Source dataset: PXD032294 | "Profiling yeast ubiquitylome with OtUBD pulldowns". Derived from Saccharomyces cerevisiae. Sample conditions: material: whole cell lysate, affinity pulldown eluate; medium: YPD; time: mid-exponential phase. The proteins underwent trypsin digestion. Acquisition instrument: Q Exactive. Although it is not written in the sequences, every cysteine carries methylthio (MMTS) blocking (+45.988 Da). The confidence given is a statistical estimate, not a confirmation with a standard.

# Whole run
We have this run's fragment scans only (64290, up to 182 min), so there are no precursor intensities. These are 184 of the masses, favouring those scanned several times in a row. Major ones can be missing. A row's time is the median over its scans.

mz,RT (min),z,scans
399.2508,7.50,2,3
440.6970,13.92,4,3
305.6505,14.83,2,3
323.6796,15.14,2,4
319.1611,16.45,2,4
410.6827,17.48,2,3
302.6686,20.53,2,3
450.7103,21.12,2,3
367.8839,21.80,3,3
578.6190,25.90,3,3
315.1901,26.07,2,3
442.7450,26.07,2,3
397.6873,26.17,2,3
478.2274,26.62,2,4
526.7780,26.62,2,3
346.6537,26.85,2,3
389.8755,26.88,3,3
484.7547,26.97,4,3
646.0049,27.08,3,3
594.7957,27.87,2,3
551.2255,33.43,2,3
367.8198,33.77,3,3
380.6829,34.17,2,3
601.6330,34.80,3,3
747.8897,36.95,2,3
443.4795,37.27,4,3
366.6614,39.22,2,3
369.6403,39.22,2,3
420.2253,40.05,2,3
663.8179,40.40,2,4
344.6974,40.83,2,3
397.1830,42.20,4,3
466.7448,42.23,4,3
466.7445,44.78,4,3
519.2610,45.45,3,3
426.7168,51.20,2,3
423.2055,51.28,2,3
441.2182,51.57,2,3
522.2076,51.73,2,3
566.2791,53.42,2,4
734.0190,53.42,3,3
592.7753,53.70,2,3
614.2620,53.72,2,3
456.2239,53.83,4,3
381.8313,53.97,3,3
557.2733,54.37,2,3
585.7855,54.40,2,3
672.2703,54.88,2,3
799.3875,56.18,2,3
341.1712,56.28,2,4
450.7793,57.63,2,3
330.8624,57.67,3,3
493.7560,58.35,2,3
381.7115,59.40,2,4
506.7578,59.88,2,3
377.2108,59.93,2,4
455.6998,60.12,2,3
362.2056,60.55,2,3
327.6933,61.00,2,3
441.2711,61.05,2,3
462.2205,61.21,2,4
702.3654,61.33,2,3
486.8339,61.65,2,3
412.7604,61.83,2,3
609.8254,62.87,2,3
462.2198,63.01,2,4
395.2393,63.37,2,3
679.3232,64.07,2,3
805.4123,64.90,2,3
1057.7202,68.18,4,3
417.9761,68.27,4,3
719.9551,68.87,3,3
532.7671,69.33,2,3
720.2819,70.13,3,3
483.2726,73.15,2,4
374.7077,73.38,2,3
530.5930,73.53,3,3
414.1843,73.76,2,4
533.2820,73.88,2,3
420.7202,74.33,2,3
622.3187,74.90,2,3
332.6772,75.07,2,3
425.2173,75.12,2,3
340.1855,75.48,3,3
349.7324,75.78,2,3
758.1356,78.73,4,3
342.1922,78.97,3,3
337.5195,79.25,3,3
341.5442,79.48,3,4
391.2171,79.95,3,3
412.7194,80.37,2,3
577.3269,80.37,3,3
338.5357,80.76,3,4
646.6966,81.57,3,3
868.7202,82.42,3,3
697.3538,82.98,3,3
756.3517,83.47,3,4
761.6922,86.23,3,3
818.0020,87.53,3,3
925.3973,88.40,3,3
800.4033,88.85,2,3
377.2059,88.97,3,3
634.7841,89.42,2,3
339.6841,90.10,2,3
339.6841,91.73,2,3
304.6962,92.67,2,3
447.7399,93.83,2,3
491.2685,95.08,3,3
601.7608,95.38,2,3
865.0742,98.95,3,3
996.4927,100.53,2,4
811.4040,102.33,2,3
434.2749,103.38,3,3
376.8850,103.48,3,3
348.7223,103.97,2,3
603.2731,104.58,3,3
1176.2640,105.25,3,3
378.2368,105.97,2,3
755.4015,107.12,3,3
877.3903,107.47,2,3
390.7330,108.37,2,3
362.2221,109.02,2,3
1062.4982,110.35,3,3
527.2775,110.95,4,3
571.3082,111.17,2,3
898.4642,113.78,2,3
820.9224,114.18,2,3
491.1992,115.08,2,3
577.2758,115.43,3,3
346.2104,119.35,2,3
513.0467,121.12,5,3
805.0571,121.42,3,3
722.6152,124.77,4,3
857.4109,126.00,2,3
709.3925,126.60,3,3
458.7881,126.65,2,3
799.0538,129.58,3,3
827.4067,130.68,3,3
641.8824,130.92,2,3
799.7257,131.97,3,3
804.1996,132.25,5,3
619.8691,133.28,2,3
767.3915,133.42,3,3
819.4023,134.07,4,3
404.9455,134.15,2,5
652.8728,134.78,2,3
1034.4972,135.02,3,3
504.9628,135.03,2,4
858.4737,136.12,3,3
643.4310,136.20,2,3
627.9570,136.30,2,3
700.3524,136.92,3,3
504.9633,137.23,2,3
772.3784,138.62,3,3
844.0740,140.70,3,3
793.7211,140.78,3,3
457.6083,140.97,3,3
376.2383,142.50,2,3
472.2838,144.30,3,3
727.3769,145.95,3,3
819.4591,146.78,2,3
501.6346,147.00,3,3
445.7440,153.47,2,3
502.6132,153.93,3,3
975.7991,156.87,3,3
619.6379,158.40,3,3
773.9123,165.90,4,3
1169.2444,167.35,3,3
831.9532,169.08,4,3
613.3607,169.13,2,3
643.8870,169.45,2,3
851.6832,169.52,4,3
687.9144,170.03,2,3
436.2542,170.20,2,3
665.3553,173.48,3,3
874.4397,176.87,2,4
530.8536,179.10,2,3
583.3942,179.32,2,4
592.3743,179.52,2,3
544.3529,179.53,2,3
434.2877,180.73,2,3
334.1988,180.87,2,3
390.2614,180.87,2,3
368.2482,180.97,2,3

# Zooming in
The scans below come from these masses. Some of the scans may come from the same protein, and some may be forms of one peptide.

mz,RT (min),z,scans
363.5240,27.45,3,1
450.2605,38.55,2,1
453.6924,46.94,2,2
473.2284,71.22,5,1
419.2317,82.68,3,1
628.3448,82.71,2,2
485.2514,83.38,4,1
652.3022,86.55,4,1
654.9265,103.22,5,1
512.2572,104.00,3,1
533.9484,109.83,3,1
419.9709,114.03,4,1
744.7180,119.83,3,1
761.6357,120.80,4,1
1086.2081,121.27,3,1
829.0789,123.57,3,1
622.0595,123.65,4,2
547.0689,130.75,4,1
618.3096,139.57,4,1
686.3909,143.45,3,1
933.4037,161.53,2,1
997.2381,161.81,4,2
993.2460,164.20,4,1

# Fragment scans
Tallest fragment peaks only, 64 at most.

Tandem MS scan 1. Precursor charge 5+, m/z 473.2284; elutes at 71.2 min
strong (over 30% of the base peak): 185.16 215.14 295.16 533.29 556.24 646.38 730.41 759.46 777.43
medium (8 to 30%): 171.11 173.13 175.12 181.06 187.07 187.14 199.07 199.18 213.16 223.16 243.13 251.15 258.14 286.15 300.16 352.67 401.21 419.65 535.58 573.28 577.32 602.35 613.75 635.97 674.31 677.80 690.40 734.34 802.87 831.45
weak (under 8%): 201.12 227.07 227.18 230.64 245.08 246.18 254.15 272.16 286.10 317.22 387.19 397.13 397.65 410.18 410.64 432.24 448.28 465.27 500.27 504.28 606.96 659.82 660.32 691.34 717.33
Peaks accounted for: y1 at 175.12, a2 at 185.16, b2 at 213.16, y3^2 at 230.64, y2-H2O at 286.15, y4^2 at 295.16, y5^2 at 352.67, y6^2 at 410.18, y12^3 at 535.58, y8^2 at 556.24, y13^3 at 573.28, y14^3 at 606.96, y9^2 at 613.75, y15^3 at 635.97, y16^3 at 674.31, y10^2 at 677.80, y17^3 at 717.33, y11^2 at 734.34, y12^2 at 802.87
Candidates, best first:
1) VLEDSTIHIKDYEDDERER (almost certain)
Source protein: Squalene epoxidase ERG1 (ERG1, P32476)

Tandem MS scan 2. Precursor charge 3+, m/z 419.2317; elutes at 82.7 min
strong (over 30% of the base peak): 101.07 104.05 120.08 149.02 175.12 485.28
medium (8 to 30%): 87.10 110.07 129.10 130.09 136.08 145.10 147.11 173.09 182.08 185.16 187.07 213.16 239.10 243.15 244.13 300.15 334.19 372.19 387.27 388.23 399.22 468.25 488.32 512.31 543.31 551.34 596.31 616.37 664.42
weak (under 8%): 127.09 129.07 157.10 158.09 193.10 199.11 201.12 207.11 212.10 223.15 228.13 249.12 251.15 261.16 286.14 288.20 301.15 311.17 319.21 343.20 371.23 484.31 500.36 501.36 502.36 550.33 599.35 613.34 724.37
Peaks accounted for: imm Q at 101.07, imm M at 104.05, y1-NH3 at 158.09, y1 at 175.12, a2 at 185.16, int PGG at 212.10, b2 at 213.16, y5^2 at 243.15, int VGE at 286.14, int GEL at 300.15, int PGGV at 311.17, a4 at 371.23, y4 at 388.23, b4 at 399.22, y5-NH3 at 468.25, a5 at 484.31, y5 at 485.28, b5 at 512.31, y6-NH3 at 596.31, y6 at 613.34
Candidates, best first:
1) IVGELMQPGGVR (almost certain)
Source protein: Squalene epoxidase ERG1 (ERG1, P32476)

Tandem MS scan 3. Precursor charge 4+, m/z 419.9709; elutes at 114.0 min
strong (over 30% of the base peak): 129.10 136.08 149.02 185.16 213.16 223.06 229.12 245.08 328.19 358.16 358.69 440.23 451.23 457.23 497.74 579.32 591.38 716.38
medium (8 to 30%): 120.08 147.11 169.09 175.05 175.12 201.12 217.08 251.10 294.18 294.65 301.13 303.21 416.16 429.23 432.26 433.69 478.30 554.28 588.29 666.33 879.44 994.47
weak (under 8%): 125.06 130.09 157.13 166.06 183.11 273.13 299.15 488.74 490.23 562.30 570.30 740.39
Peaks accounted for: imm F at 120.08, y1-H2O at 129.10, y1-NH3 at 130.09, imm Y at 136.08, y1 at 147.11, a2 at 185.16, int LD-CO at 201.12, b2 at 213.16, int DE-CO at 217.08, int LD at 229.12, int DE at 245.08, int YH-CO at 273.13, int YH at 301.13, y2 at 303.21, b3 at 328.19, int LDE at 358.16, y5^2 at 358.69, int DYH at 416.16, a4 at 429.23, y3 at 432.26, y6^2 at 440.23, b4 at 457.23, y7-H2O^2 at 488.74, y7^2 at 497.74, y8^2 at 554.28, y4-NH3 at 562.30, y4 at 579.32, y5 at 716.38, y6 at 879.44, y7 at 994.47
Candidates, best first:
1) VLDELLDYHFERK (almost certain)
Source protein: Squalene epoxidase ERG1 (ERG1, P32476)

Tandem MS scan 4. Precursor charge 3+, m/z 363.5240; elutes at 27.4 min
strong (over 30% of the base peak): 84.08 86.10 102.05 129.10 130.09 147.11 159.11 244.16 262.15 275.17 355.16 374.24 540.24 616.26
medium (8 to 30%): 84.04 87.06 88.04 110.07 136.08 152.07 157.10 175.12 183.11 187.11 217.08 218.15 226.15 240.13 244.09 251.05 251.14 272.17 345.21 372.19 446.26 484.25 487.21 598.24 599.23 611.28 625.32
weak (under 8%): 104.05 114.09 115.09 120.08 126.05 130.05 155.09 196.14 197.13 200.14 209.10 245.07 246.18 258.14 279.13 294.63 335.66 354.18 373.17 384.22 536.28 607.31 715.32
Peaks accounted for: imm E-H2O at 84.04, imm K-NH3 at 84.08, imm N at 87.06, a1 at 88.04, imm E at 102.05, y1-H2O at 129.10, y1-NH3 at 130.09, y1 at 147.11, y2-H2O at 200.14, a2 at 217.08, y2 at 218.15, b2 at 245.07, y3-NH3 at 258.14, y3 at 275.17, int EKN-H2O at 354.18, b3-H2O at 355.16, int EKN at 372.19, b3 at 373.17, y4 at 374.24, b4 at 487.21, b5-NH3 at 599.23, b5 at 616.26, b6 at 715.32
Candidates, best first:
1) DEKNEVVGAK (almost certain)
Source protein: Squalene epoxidase ERG1 (ERG1, P32476)

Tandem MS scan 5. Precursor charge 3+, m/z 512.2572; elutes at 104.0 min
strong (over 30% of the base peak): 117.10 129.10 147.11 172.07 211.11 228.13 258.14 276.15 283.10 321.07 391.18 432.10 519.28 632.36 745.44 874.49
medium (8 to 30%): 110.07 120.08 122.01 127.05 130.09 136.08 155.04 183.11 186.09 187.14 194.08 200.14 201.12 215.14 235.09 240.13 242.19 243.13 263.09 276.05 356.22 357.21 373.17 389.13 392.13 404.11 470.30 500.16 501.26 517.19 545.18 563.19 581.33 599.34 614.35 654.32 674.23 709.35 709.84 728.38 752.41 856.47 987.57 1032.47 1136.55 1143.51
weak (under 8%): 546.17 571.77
Peaks accounted for: y1-H2O at 129.10, y1-NH3 at 130.09, y1 at 147.11, int GN at 172.07, int QG at 186.09, a2 at 200.14, b2-NH3 at 211.11, int IE-CO at 215.14, b2 at 228.13, int CI-CO at 235.09, int LK at 242.19, int IE at 243.13, y2-H2O at 258.14, int CI at 263.09, y2 at 276.15, int GNC at 321.07, int IEI at 356.22, int LKD at 357.21, y3-H2O at 373.17, y3 at 391.18, int CIE at 392.13, int ILKD at 470.30, y4-H2O at 501.26, y4 at 519.28, y5-H2O at 614.35, y5 at 632.36, y11^2 at 654.32, y12-H2O^2 at 709.35, y12-NH3^2 at 709.84, y6 at 745.44, y7-H2O at 856.47, y7 at 874.49, y8 at 987.57
Candidates, best first:
1) VQGNCIEILKDEK (almost certain)
Source protein: Squalene epoxidase ERG1 (ERG1, P32476)

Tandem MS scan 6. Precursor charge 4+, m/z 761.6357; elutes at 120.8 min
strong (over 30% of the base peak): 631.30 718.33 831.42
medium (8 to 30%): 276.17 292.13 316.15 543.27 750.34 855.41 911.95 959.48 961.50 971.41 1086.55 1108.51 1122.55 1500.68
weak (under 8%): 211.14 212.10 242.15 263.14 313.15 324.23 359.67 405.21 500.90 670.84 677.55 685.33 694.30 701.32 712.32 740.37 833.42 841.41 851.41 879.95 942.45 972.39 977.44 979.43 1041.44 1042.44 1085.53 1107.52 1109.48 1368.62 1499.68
Peaks accounted for: int PI at 211.14, int QI at 242.15, int VY at 263.14, y2 at 276.17, int YQ at 292.13, y5^2 at 316.15, int PIL at 324.23, y6^2 at 359.67, y3 at 405.21, y5 at 631.30, y6 at 718.33, b14^2 at 750.34, y7 at 831.42, b8-H2O at 841.41, b16^2 at 855.41, b17^2 at 911.95, y8-NH3 at 942.45, y8 at 959.48, b18^2 at 961.50, y9 at 1122.55, b14 at 1499.68
Candidates, best first:
1) APM[Oxidation]HGHVILGSDHMPILVYQISPEETR (more likely than not)
2) APMHGHVILGSDHM[Oxidation]PILVYQISPEETR (less likely)
Too few site-determining ions to place the modification firmly.
Source protein: Squalene epoxidase ERG1 (ERG1, P32476)

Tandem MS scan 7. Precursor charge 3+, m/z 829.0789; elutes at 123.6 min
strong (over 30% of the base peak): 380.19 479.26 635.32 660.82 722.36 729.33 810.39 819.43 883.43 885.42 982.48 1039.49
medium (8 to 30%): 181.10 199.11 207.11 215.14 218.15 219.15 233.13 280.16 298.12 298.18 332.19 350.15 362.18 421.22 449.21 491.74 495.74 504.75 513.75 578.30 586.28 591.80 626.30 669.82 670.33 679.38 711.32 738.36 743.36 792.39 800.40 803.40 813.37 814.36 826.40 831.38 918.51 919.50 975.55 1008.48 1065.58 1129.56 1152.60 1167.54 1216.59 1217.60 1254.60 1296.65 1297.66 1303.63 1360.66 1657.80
Peaks accounted for: int PT-H2O at 181.10, int PT at 199.11, a2 at 215.14, y2 at 218.15, int VPT-H2O at 280.16, int VPT at 298.18, y3 at 332.19, int HPD at 350.15, b3-H2O at 362.18, b3 at 380.19, int PDHV at 449.21, y4 at 479.26, b9-H2O^2 at 504.75, b9^2 at 513.75, b11^2 at 591.80, b12-H2O^2 at 626.30, b12^2 at 635.32, b13-H2O^2 at 669.82, b13-H2O^2 M+1 at 670.33, y6 at 679.38, b6-H2O at 711.32, b6 at 729.33, b14-H2O^2 at 743.36, b7-H2O at 810.39, y8-CH4SO at 819.43, y7 at 826.40, y8 at 883.43, b9-H2O at 1008.48, y10-CH4SO at 1065.58, y10 at 1129.56, y11-CH4SO at 1152.60, y11 at 1216.59, y13-CH4SO at 1296.65, y13-CH4SO M+1 at 1297.66, y12 at 1303.63, y13 at 1360.66, y16 at 1657.80
Candidates, best first:
1) ELHPDHVPTVGSSFVGM[Oxidation]SLFNAK (almost certain)
Source protein: Squalene epoxidase ERG1 (ERG1, P32476)

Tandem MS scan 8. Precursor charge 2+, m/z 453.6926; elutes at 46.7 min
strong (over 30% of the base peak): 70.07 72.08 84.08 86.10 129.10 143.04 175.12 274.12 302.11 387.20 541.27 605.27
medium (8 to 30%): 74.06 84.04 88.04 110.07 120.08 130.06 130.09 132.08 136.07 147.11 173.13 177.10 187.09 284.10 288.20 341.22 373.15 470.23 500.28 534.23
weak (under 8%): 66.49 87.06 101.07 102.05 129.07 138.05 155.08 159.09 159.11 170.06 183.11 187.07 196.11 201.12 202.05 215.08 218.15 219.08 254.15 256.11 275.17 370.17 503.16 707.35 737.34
Peaks accounted for: imm P at 70.07, a1 at 88.04, imm W at 159.09, y1 at 175.12, a2 at 274.12, b2-H2O at 284.10, b2 at 302.11, y3-NH3 at 370.17, b3 at 373.15, y3 at 387.20, y4-CH4SO at 470.23, y4 at 534.23, y5-CH4SO at 541.27, y5 at 605.27
Candidates, best first:
1) DWAM[Oxidation]PDR (almost certain)
Source protein: Squalene epoxidase ERG1 (ERG1, P32476)

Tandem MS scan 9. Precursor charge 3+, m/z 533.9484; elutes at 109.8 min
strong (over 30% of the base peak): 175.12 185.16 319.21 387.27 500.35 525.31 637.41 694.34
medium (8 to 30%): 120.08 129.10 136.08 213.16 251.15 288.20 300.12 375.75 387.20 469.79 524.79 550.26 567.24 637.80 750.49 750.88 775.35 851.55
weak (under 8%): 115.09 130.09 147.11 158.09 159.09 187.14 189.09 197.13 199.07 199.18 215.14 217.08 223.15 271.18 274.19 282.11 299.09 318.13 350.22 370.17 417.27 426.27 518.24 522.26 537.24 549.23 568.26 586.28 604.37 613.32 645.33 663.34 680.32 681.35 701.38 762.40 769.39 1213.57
Peaks accounted for: y1-NH3 at 158.09, imm W at 159.09, y1 at 175.12, a2 at 185.16, b2 at 213.16, y3-NH3 at 370.17, y3 at 387.20, y4 at 518.24, y10^2 at 637.80, y11^2 at 694.34, y12^2 at 750.88, y6 at 775.35
Candidates, best first:
1) VLIVERDWAMPDR (almost certain)
Source protein: Squalene epoxidase ERG1 (ERG1, P32476)

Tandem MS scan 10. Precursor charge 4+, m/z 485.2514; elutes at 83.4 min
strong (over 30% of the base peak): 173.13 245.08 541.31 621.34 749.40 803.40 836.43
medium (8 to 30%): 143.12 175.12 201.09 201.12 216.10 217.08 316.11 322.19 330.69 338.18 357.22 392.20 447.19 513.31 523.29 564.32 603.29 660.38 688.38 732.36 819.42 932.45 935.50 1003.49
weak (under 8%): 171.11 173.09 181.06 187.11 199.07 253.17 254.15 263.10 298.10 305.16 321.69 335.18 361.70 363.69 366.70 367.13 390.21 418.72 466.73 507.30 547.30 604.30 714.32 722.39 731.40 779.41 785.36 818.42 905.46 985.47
Peaks accounted for: int AV-CO at 143.12, int AV at 171.11, int EA-CO at 173.09, a2 at 173.13, y1 at 175.12, int VS at 187.11, int EA at 201.09, b2 at 201.12, int SQ at 216.10, int DE-CO at 217.08, int DE at 245.08, int FD at 263.10, int DEA-H2O at 298.10, int DEA at 316.11, y2 at 322.19, b3 at 357.22, y5-NH3^2 at 366.70, int K[GG]F at 390.21, y6^2 at 418.72, int PSFD at 447.19, b8^2 at 466.73, a5 at 513.31, b5-H2O at 523.29, b5 at 541.31, y3-NH3 at 547.30, y3 at 564.32, y4 at 621.34, a6 at 660.38, b6 at 688.38, y5 at 749.40, b7 at 803.40, y6-H2O at 818.42, y6 at 836.43, b8 at 932.45, y7 at 935.50, b9-H2O at 985.47, b9 at 1003.49
Candidates, best first:
1) SLRPSFDEAVSQGK[GG]FR (highly likely)
Source protein: Squalene epoxidase ERG1 (ERG1, P32476)

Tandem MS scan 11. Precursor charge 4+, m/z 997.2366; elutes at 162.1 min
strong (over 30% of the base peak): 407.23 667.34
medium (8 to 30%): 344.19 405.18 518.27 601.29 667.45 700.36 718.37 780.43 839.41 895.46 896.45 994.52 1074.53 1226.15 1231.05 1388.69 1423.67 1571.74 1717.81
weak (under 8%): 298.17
Peaks accounted for: int PVT at 298.17, b4 at 405.18, y3 at 407.23, b5 at 518.27, y5 at 667.34, y6 at 780.43, y7 at 895.46, y8 at 994.52, b10 at 1074.53, y12 at 1423.67, y14 at 1717.81
Candidates, best first:
1) SLGM[Oxidation]IQSINNIEAYPVTGYTVFFN[Deamidated]GEQVDIPYPYK picked at isotope +1 (highly likely)
Source protein: Squalene epoxidase ERG1 (ERG1, P32476)

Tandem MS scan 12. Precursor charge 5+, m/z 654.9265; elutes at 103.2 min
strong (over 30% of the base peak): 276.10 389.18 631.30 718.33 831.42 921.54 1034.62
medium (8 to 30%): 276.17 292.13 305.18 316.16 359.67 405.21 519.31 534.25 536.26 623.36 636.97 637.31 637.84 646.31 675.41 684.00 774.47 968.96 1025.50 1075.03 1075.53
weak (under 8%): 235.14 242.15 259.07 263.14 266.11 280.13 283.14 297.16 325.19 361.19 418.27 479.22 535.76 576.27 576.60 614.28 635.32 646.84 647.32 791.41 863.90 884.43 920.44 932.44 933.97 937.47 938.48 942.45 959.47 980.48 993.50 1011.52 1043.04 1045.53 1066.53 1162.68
Peaks accounted for: int VY-CO at 235.14, int QI at 242.15, int VY at 263.14, b3-NH3 at 266.11, y2 at 276.17, b3 at 283.14, int YQ at 292.13, y5^2 at 316.16, y6^2 at 359.67, y3 at 405.21, b9^2 at 479.22, y4 at 534.25, b10^2 at 535.76, b16^3 at 576.27, y5-NH3 at 614.28, y5 at 631.30, b18^3 at 646.31, b19^3 at 684.00, y6 at 718.33, y7 at 831.42, b16^2 at 863.90, y8-NH3 at 942.45, y8 at 959.47, b18^2 at 968.96, b19^2 at 1025.50, b20-NH3^2 at 1066.53, b20^2 at 1075.03, b20^2 M+1 at 1075.53
Candidates, best first:
1) NPAPM[Oxidation]HGHVILGSDHM[Oxidation]PILVYQISPEETR (almost certain)
Source protein: Squalene epoxidase ERG1 (ERG1, P32476)

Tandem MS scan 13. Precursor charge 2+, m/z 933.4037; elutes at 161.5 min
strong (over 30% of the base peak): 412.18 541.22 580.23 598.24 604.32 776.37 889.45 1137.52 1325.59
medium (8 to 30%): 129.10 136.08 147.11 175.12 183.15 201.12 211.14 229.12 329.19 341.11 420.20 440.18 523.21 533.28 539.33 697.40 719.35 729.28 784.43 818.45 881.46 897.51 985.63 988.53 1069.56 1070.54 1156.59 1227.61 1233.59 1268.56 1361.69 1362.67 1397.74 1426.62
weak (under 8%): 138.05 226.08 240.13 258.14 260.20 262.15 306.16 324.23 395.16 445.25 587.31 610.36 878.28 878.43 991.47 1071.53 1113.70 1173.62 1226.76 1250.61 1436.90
Peaks accounted for: y1 at 175.12, int VT at 201.12, b2 at 226.08, int VTG-H2O at 240.13, int VTG at 258.14, y2 at 306.16, b3 at 341.11, a4 at 412.18, y3 at 420.20, b4 at 440.18, b5-H2O at 523.21, y4 at 533.28, b5 at 541.22, b6-H2O at 580.23, b6 at 598.24, y5 at 604.32, y6 at 719.35, b7 at 729.28, y7 at 776.37, b8 at 878.28, y8 at 889.45, y9 at 988.53, y10 at 1137.52, y11 at 1268.56, y12 at 1325.59, y13 at 1426.62
Candidates, best first:
1) [Gln->pyro-Glu]-QNDVTGMCVIGDALNMR (almost certain)
Source protein: Squalene epoxidase ERG1 (ERG1, P32476)

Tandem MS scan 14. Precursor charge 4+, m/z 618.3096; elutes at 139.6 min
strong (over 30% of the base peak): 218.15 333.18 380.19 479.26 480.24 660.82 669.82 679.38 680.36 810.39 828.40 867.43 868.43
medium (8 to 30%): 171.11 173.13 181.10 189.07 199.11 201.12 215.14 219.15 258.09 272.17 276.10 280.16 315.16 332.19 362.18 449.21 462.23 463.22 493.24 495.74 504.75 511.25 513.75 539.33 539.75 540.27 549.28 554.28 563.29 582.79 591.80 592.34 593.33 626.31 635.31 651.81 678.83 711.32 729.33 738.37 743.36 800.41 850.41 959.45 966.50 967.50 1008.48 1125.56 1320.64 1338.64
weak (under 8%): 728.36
Peaks accounted for: int PT-CO at 171.11, int PT-H2O at 181.10, int GM at 189.07, int PT at 199.11, y2-NH3 at 201.12, a2 at 215.14, y2 at 218.15, int GMS-H2O at 258.09, int GMS at 276.10, y3-NH3 at 315.16, y3 at 332.19, b3-H2O at 362.18, b3 at 380.19, int PDHV at 449.21, y4-NH3 at 462.23, b8^2 at 463.22, y4 at 479.26, b9-H2O^2 at 504.75, b9^2 at 513.75, b10-H2O^2 at 554.28, b10^2 at 563.29, b11-H2O^2 at 582.79, b11^2 at 591.80, y5 at 592.34, b12-H2O^2 at 626.31, b12^2 at 635.31, b13-H2O^2 at 669.82, b13^2 at 678.83, y6 at 679.38, b6-H2O at 711.32, b6 at 729.33, b14-H2O^2 at 743.36, a7 at 800.41, b7-H2O at 810.39, b7 at 828.40, y8-NH3 at 850.41, y8 at 867.43, y9 at 966.50, b9-H2O at 1008.48, b10 at 1125.56, b13-H2O at 1338.64
Candidates, best first:
1) ELHPDHVPTVGSSFVGMSLFNAK picked at isotope +1 (highly likely)
Source protein: Squalene epoxidase ERG1 (ERG1, P32476)

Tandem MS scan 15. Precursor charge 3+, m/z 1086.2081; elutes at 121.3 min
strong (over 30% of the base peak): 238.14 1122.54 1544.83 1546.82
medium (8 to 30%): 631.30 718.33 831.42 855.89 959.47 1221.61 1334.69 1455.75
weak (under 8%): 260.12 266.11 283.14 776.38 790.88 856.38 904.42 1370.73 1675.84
Peaks accounted for: b3-NH3 at 266.11, b3 at 283.14, y5 at 631.30, y6 at 718.33, y7 at 831.42, b16^2 at 855.89, b17^2 at 904.42, y8 at 959.47, y9 at 1122.54, y10 at 1221.61, y11 at 1334.69, y13 at 1544.83, y14 at 1675.84
Candidates, best first:
1) NPAPM[Oxidation]HGHVILGSDHMPILVYQISPEETR picked at isotope +2 (about even)
2) NPAPMHGHVILGSDHM[Oxidation]PILVYQISPEETR picked at isotope +2 (less likely)
Too few site-determining ions to place the modification firmly.
Source protein: Squalene epoxidase ERG1 (ERG1, P32476)

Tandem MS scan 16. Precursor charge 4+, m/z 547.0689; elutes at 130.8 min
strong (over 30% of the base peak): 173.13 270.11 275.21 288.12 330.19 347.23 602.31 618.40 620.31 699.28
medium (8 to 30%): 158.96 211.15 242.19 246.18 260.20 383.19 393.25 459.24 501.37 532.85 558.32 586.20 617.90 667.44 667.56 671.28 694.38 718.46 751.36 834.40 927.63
Peaks accounted for: int PL at 211.15, int IK at 242.19, y2 at 275.21, b3-H2O at 330.19, y4 at 501.37, y9^2 at 532.85, b7-H2O at 602.31, y11^2 at 617.90, b7 at 620.31, y12^2 at 667.44, b8 at 751.36, b9-H2O at 834.40, y8 at 927.63
Candidates, best first:
1) HPLTGGGMTVGLHDVVLLIKK (highly likely)
Source protein: Squalene epoxidase ERG1 (ERG1, P32476)

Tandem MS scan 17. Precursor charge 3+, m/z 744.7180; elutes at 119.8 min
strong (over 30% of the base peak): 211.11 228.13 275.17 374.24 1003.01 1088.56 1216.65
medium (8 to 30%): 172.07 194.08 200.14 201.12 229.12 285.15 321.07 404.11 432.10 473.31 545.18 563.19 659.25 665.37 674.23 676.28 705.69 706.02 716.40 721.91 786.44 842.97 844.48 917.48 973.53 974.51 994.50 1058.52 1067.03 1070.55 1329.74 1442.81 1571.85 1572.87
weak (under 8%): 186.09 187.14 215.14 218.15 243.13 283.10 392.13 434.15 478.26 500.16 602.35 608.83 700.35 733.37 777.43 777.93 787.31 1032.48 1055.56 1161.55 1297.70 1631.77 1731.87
Compared with scan 5, this peptide measures about 697.38 Da heavier. Recurring here: that scan's b2. Shifted by that mass: scan 5's y1 to 844.48 (y8 here), y2 to 973.53 (y9 here), y3 to 1088.56 (y10 here), y4 to 1216.65 (y11 here), y5 to 1329.74 (y12 here).
Peaks accounted for: int GN at 172.07, int QG at 186.09, a2 at 200.14, y2-NH3 at 201.12, b2-NH3 at 211.11, int IE-CO at 215.14, y2 at 218.15, b2 at 228.13, int EV at 229.12, int IE at 243.13, y3 at 275.17, b3 at 285.15, int GNC at 321.07, y4 at 374.24, int CIE at 392.13, int GNCI at 434.15, y5 at 473.31, y9-H2O^2 at 478.26, y6 at 602.35, y11^2 at 608.83, y12^2 at 665.37, y7 at 716.40, y13^2 at 721.91, y14-H2O^2 at 777.43, y14-H2O^2 M+1 at 777.93, y14^2 at 786.44, y15^2 at 842.97, y8 at 844.48, y16^2 at 917.48, y9 at 973.53, y18-NH3^2 at 994.50, y18^2 at 1003.01, y19-NH3^2 at 1058.52, y19^2 at 1067.03, y10-H2O at 1070.55, y10 at 1088.56, y11 at 1216.65, y12 at 1329.74, y13 at 1442.81, y14 at 1571.85
Candidates, best first:
1) VQGNCIEILKDEKNEVVGAK (almost certain)
Source protein: Squalene epoxidase ERG1 (ERG1, P32476)

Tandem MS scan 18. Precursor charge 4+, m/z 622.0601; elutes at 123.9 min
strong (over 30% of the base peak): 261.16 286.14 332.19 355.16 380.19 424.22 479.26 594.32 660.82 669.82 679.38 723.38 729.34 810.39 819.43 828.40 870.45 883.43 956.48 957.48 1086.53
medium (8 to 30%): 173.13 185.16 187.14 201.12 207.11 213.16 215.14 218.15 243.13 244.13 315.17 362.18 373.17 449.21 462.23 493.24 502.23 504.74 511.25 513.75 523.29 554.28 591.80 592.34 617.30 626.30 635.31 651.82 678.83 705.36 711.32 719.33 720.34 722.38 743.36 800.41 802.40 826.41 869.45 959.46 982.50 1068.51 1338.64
Same neutral mass as scan 7, at another charge and at about the same time. The peaks in common include that scan's b11^2, b12^2, y2, y3, y4, y6, y7 and y8.
Peaks accounted for: y2-NH3 at 201.12, a2 at 215.14, y2 at 218.15, b2 at 243.13, int VGS at 244.13, y3-NH3 at 315.17, y3 at 332.19, b3-H2O at 362.18, b3 at 380.19, int PDHV at 449.21, y4-NH3 at 462.23, y4 at 479.26, b9-H2O^2 at 504.74, b9^2 at 513.75, b10-H2O^2 at 554.28, b11^2 at 591.80, y5 at 592.34, b12-H2O^2 at 626.30, b12^2 at 635.31, b13-H2O^2 at 669.82, b13^2 at 678.83, y6 at 679.38, b6-H2O at 711.32, b6 at 729.34, b14-H2O^2 at 743.36, a7 at 800.41, b7-H2O at 810.39, y8-CH4SO at 819.43, y7 at 826.41, b7 at 828.40, y8 at 883.43, y9 at 982.50, b20-H2O^2 at 1068.51, b13-H2O at 1338.64
Candidates, best first:
1) ELHPDHVPTVGSSFVGM[Oxidation]SLFNAK (almost certain)
Source protein: Squalene epoxidase ERG1 (ERG1, P32476)

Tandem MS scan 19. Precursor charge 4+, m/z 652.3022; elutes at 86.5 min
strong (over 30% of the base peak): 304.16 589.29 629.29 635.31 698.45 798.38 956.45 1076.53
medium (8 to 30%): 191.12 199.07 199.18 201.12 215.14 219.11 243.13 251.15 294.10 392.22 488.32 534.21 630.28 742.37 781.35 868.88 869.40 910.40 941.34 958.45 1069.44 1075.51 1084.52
Peaks accounted for: y2 at 304.16, y4 at 534.21, b6 at 629.29, b7 at 742.37, y7 at 941.34, y8 at 1069.44
Candidates, best first:
1) DGNDKVLEDSTIHIKDYEDDER (highly likely)
Source protein: Squalene epoxidase ERG1 (ERG1, P32476)

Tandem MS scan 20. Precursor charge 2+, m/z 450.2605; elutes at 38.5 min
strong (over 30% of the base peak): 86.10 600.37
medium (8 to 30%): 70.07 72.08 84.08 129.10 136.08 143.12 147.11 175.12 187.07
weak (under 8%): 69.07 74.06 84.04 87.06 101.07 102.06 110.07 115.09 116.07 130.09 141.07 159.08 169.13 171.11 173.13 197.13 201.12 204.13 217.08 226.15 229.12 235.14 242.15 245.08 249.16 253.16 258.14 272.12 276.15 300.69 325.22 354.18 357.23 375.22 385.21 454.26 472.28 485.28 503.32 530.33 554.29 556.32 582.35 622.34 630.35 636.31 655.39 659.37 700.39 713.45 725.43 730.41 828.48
Peaks accounted for: imm P at 70.07, imm V at 72.08, imm E-H2O at 84.04, imm K-NH3 at 84.08, imm L/I at 86.10, imm E at 102.06, y1-H2O at 129.10, y1-NH3 at 130.09, y1 at 147.11, a2 at 159.08, b2 at 187.07, int DI-CO at 201.12, int PK at 226.15, int DI at 229.12, y2-H2O at 258.14, y2 at 276.15, y5^2 at 300.69, int PKV at 325.22, y6^2 at 357.23, y3 at 375.22, int DIPK at 454.26, y4 at 503.32, y5-H2O at 582.35, y5 at 600.37, y6 at 713.45, y7 at 828.48
Candidates, best first:
1) ADIPKVEK (highly likely)
Source protein: Squalene epoxidase ERG1 (ERG1, P32476)

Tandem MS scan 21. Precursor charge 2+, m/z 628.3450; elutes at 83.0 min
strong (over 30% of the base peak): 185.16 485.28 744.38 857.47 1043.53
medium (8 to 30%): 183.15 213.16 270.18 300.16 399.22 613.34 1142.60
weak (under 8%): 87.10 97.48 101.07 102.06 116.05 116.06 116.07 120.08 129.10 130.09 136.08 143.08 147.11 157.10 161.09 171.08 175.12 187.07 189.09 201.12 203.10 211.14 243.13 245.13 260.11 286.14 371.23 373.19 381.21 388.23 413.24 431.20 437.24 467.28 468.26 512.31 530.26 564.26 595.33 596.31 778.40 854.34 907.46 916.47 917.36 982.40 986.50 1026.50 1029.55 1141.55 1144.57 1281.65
Same neutral mass as scan 2, at another charge and at about the same time. Shared peaks include that scan's b2, b4, b5, y1, y4, y5 and y6.
Peaks accounted for: imm Q at 101.07, imm E at 102.06, int VG-CO at 129.10, int VG at 157.10, y1 at 175.12, a2 at 185.16, int GE at 187.07, b2 at 213.16, int EL at 243.13, int LM at 245.13, int MQ at 260.11, b3 at 270.18, int VGE at 286.14, int GEL at 300.16, a4 at 371.23, int LMQ at 373.19, b4-H2O at 381.21, y4 at 388.23, b4 at 399.22, int GELM at 431.20, y5-NH3 at 468.26, y5 at 485.28, b5 at 512.31, y6-NH3 at 596.31, y6 at 613.34, y7 at 744.38, y8 at 857.47, b9-H2O at 907.46, y9 at 986.50, y10-NH3 at 1026.50, y10 at 1043.53, y11 at 1142.60
Candidates, best first:
1) IVGELMQPGGVR (almost certain)
Source protein: Squalene epoxidase ERG1 (ERG1, P32476)

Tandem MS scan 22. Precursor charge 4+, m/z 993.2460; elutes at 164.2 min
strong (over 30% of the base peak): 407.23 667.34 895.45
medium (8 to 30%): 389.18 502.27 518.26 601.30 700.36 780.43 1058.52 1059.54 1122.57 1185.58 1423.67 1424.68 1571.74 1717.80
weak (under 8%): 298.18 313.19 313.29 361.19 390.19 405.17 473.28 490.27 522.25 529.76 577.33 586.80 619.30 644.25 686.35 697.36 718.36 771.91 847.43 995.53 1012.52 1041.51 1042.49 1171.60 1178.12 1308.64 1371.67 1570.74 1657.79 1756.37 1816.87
Peaks accounted for: int PVT at 298.18, a4 at 361.19, b4 at 389.18, y3-NH3 at 390.19, y3 at 407.23, b5 at 502.27, int PVTGYT at 619.30, y5 at 667.34, y6 at 780.43, y7 at 895.45, b10-NH3 at 1041.51, b10 at 1058.52, y9 at 1122.57, b11 at 1171.60, y11 at 1308.64, b13 at 1371.67, y12 at 1423.67, y12 M+1 at 1424.68, y13 at 1570.74, y13 M+1 at 1571.74, y14 at 1717.80, y15 at 1816.87
Candidates, best first:
1) SLGMIQSINNIEAYPVTGYTVFFN[Deamidated]GEQVDIPYPYK picked at isotope +1 (highly likely)
Source protein: Squalene epoxidase ERG1 (ERG1, P32476)

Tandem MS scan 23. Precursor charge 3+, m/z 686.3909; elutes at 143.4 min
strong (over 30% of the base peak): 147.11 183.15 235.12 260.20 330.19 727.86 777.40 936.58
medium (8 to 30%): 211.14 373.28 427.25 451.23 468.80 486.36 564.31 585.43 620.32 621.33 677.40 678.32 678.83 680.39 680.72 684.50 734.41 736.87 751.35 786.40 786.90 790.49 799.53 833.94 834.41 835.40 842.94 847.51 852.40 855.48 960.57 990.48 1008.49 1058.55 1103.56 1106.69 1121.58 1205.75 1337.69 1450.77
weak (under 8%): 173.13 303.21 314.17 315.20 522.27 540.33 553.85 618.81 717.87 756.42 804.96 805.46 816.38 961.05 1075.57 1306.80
Compared with scan 16, this peptide measures about 128.10 Da lighter. Shared peaks include scan 16's b7 and b8. Moved by the same mass, divided by the ion's charge: that scan's y2 to 147.11 (y1 here), y4 to 373.28 (y3 here), y8 to 799.53 (y7 here), y9^2 to 468.80 (y8^2 here), y11^2 to 553.85 (y10^2 here).
Peaks accounted for: y1 at 147.11, int PL-CO at 183.15, int PL at 211.14, b2 at 235.12, y2 at 260.20, int DVV at 314.17, b3-H2O at 330.19, y3 at 373.28, int DVVL at 427.25, int HDVV at 451.23, y8^2 at 468.80, y4 at 486.36, y10^2 at 553.85, y5 at 585.43, b7 at 620.32, precursor-H2O^3 at 680.39, precursor-NH3^3 at 680.72, y6 at 684.50, b15-H2O^2 at 727.86, b15^2 at 736.87, b8 at 751.35, b16-H2O^2 at 777.40, b16^2 at 786.40, b16^2 M+1 at 786.90, y7 at 799.53, y16^2 at 804.96, y16^2 M+1 at 805.46, b17-H2O^2 at 833.94, b17^2 at 842.94, b9 at 852.40, y17^2 at 855.48, y8 at 936.58, b11-H2O at 990.48, b11 at 1008.49, b12-H2O at 1103.56, y10 at 1106.69, b12 at 1121.58, y11 at 1205.75, y12 at 1306.80
Candidates, best first:
1) HPLTGGGMTVGLHDVVLLIK (almost certain)
Source protein: Squalene epoxidase ERG1 (ERG1, P32476)

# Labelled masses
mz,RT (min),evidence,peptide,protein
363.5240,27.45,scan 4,DEKNEVVGAK,ERG1
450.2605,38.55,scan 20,ADIPKVEK,ERG1
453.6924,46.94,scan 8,DWAM[Oxidation]PDR,ERG1
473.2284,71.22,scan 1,VLEDSTIHIKDYEDDERER,ERG1
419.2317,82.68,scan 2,IVGELMQPGGVR,ERG1
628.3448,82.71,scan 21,IVGELMQPGGVR,ERG1
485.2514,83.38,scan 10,SLRPSFDEAVSQGK[GG]FR,ERG1
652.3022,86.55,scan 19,DGNDKVLEDSTIHIKDYEDDER,ERG1
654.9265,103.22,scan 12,NPAPM[Oxidation]HGHVILGSDHM[Oxidation]PILVYQISPEETR,ERG1
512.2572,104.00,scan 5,VQGNCIEILKDEK,ERG1
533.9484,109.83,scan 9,VLIVERDWAMPDR,ERG1
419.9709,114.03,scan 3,VLDELLDYHFERK,ERG1
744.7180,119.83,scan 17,VQGNCIEILKDEKNEVVGAK,ERG1
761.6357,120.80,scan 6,APM[Oxidation]HGHVILGSDHMPILVYQISPEETR (site uncertain),ERG1
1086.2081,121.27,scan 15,NPAPM[Oxidation]HGHVILGSDHMPILVYQISPEETR picked at isotope +2 (site uncertain),ERG1
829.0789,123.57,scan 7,ELHPDHVPTVGSSFVGM[Oxidation]SLFNAK,ERG1
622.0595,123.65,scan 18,ELHPDHVPTVGSSFVGM[Oxidation]SLFNAK,ERG1
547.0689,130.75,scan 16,HPLTGGGMTVGLHDVVLLIKK,ERG1
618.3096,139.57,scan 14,ELHPDHVPTVGSSFVGMSLFNAK picked at isotope +1,ERG1
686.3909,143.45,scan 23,HPLTGGGMTVGLHDVVLLIK,ERG1
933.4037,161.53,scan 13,[Gln->pyro-Glu]-QNDVTGMCVIGDALNMR,ERG1
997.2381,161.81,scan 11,SLGM[Oxidation]IQSINNIEAYPVTGYTVFFN[Deamidated]GEQVDIPYPYK picked at isotope +1,ERG1
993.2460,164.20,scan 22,SLGMIQSINNIEAYPVTGYTVFFN[Deamidated]GEQVDIPYPYK picked at isotope +1,ERG1

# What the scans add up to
- Scans 1, 2, 3, 4, 5, 6, 7, 8, 9, 10, 11, 12, 13, 14, 15, 16, 17, 18, 19, 20, 21, 22 and 23: 18 peptides of Squalene epoxidase ERG1 (ERG1, P32476). These scans cover residues 44-68, 72-114, 121-144, 170-189, 218-269, 298-313, 324-361 and 373-385 of its 496 residues.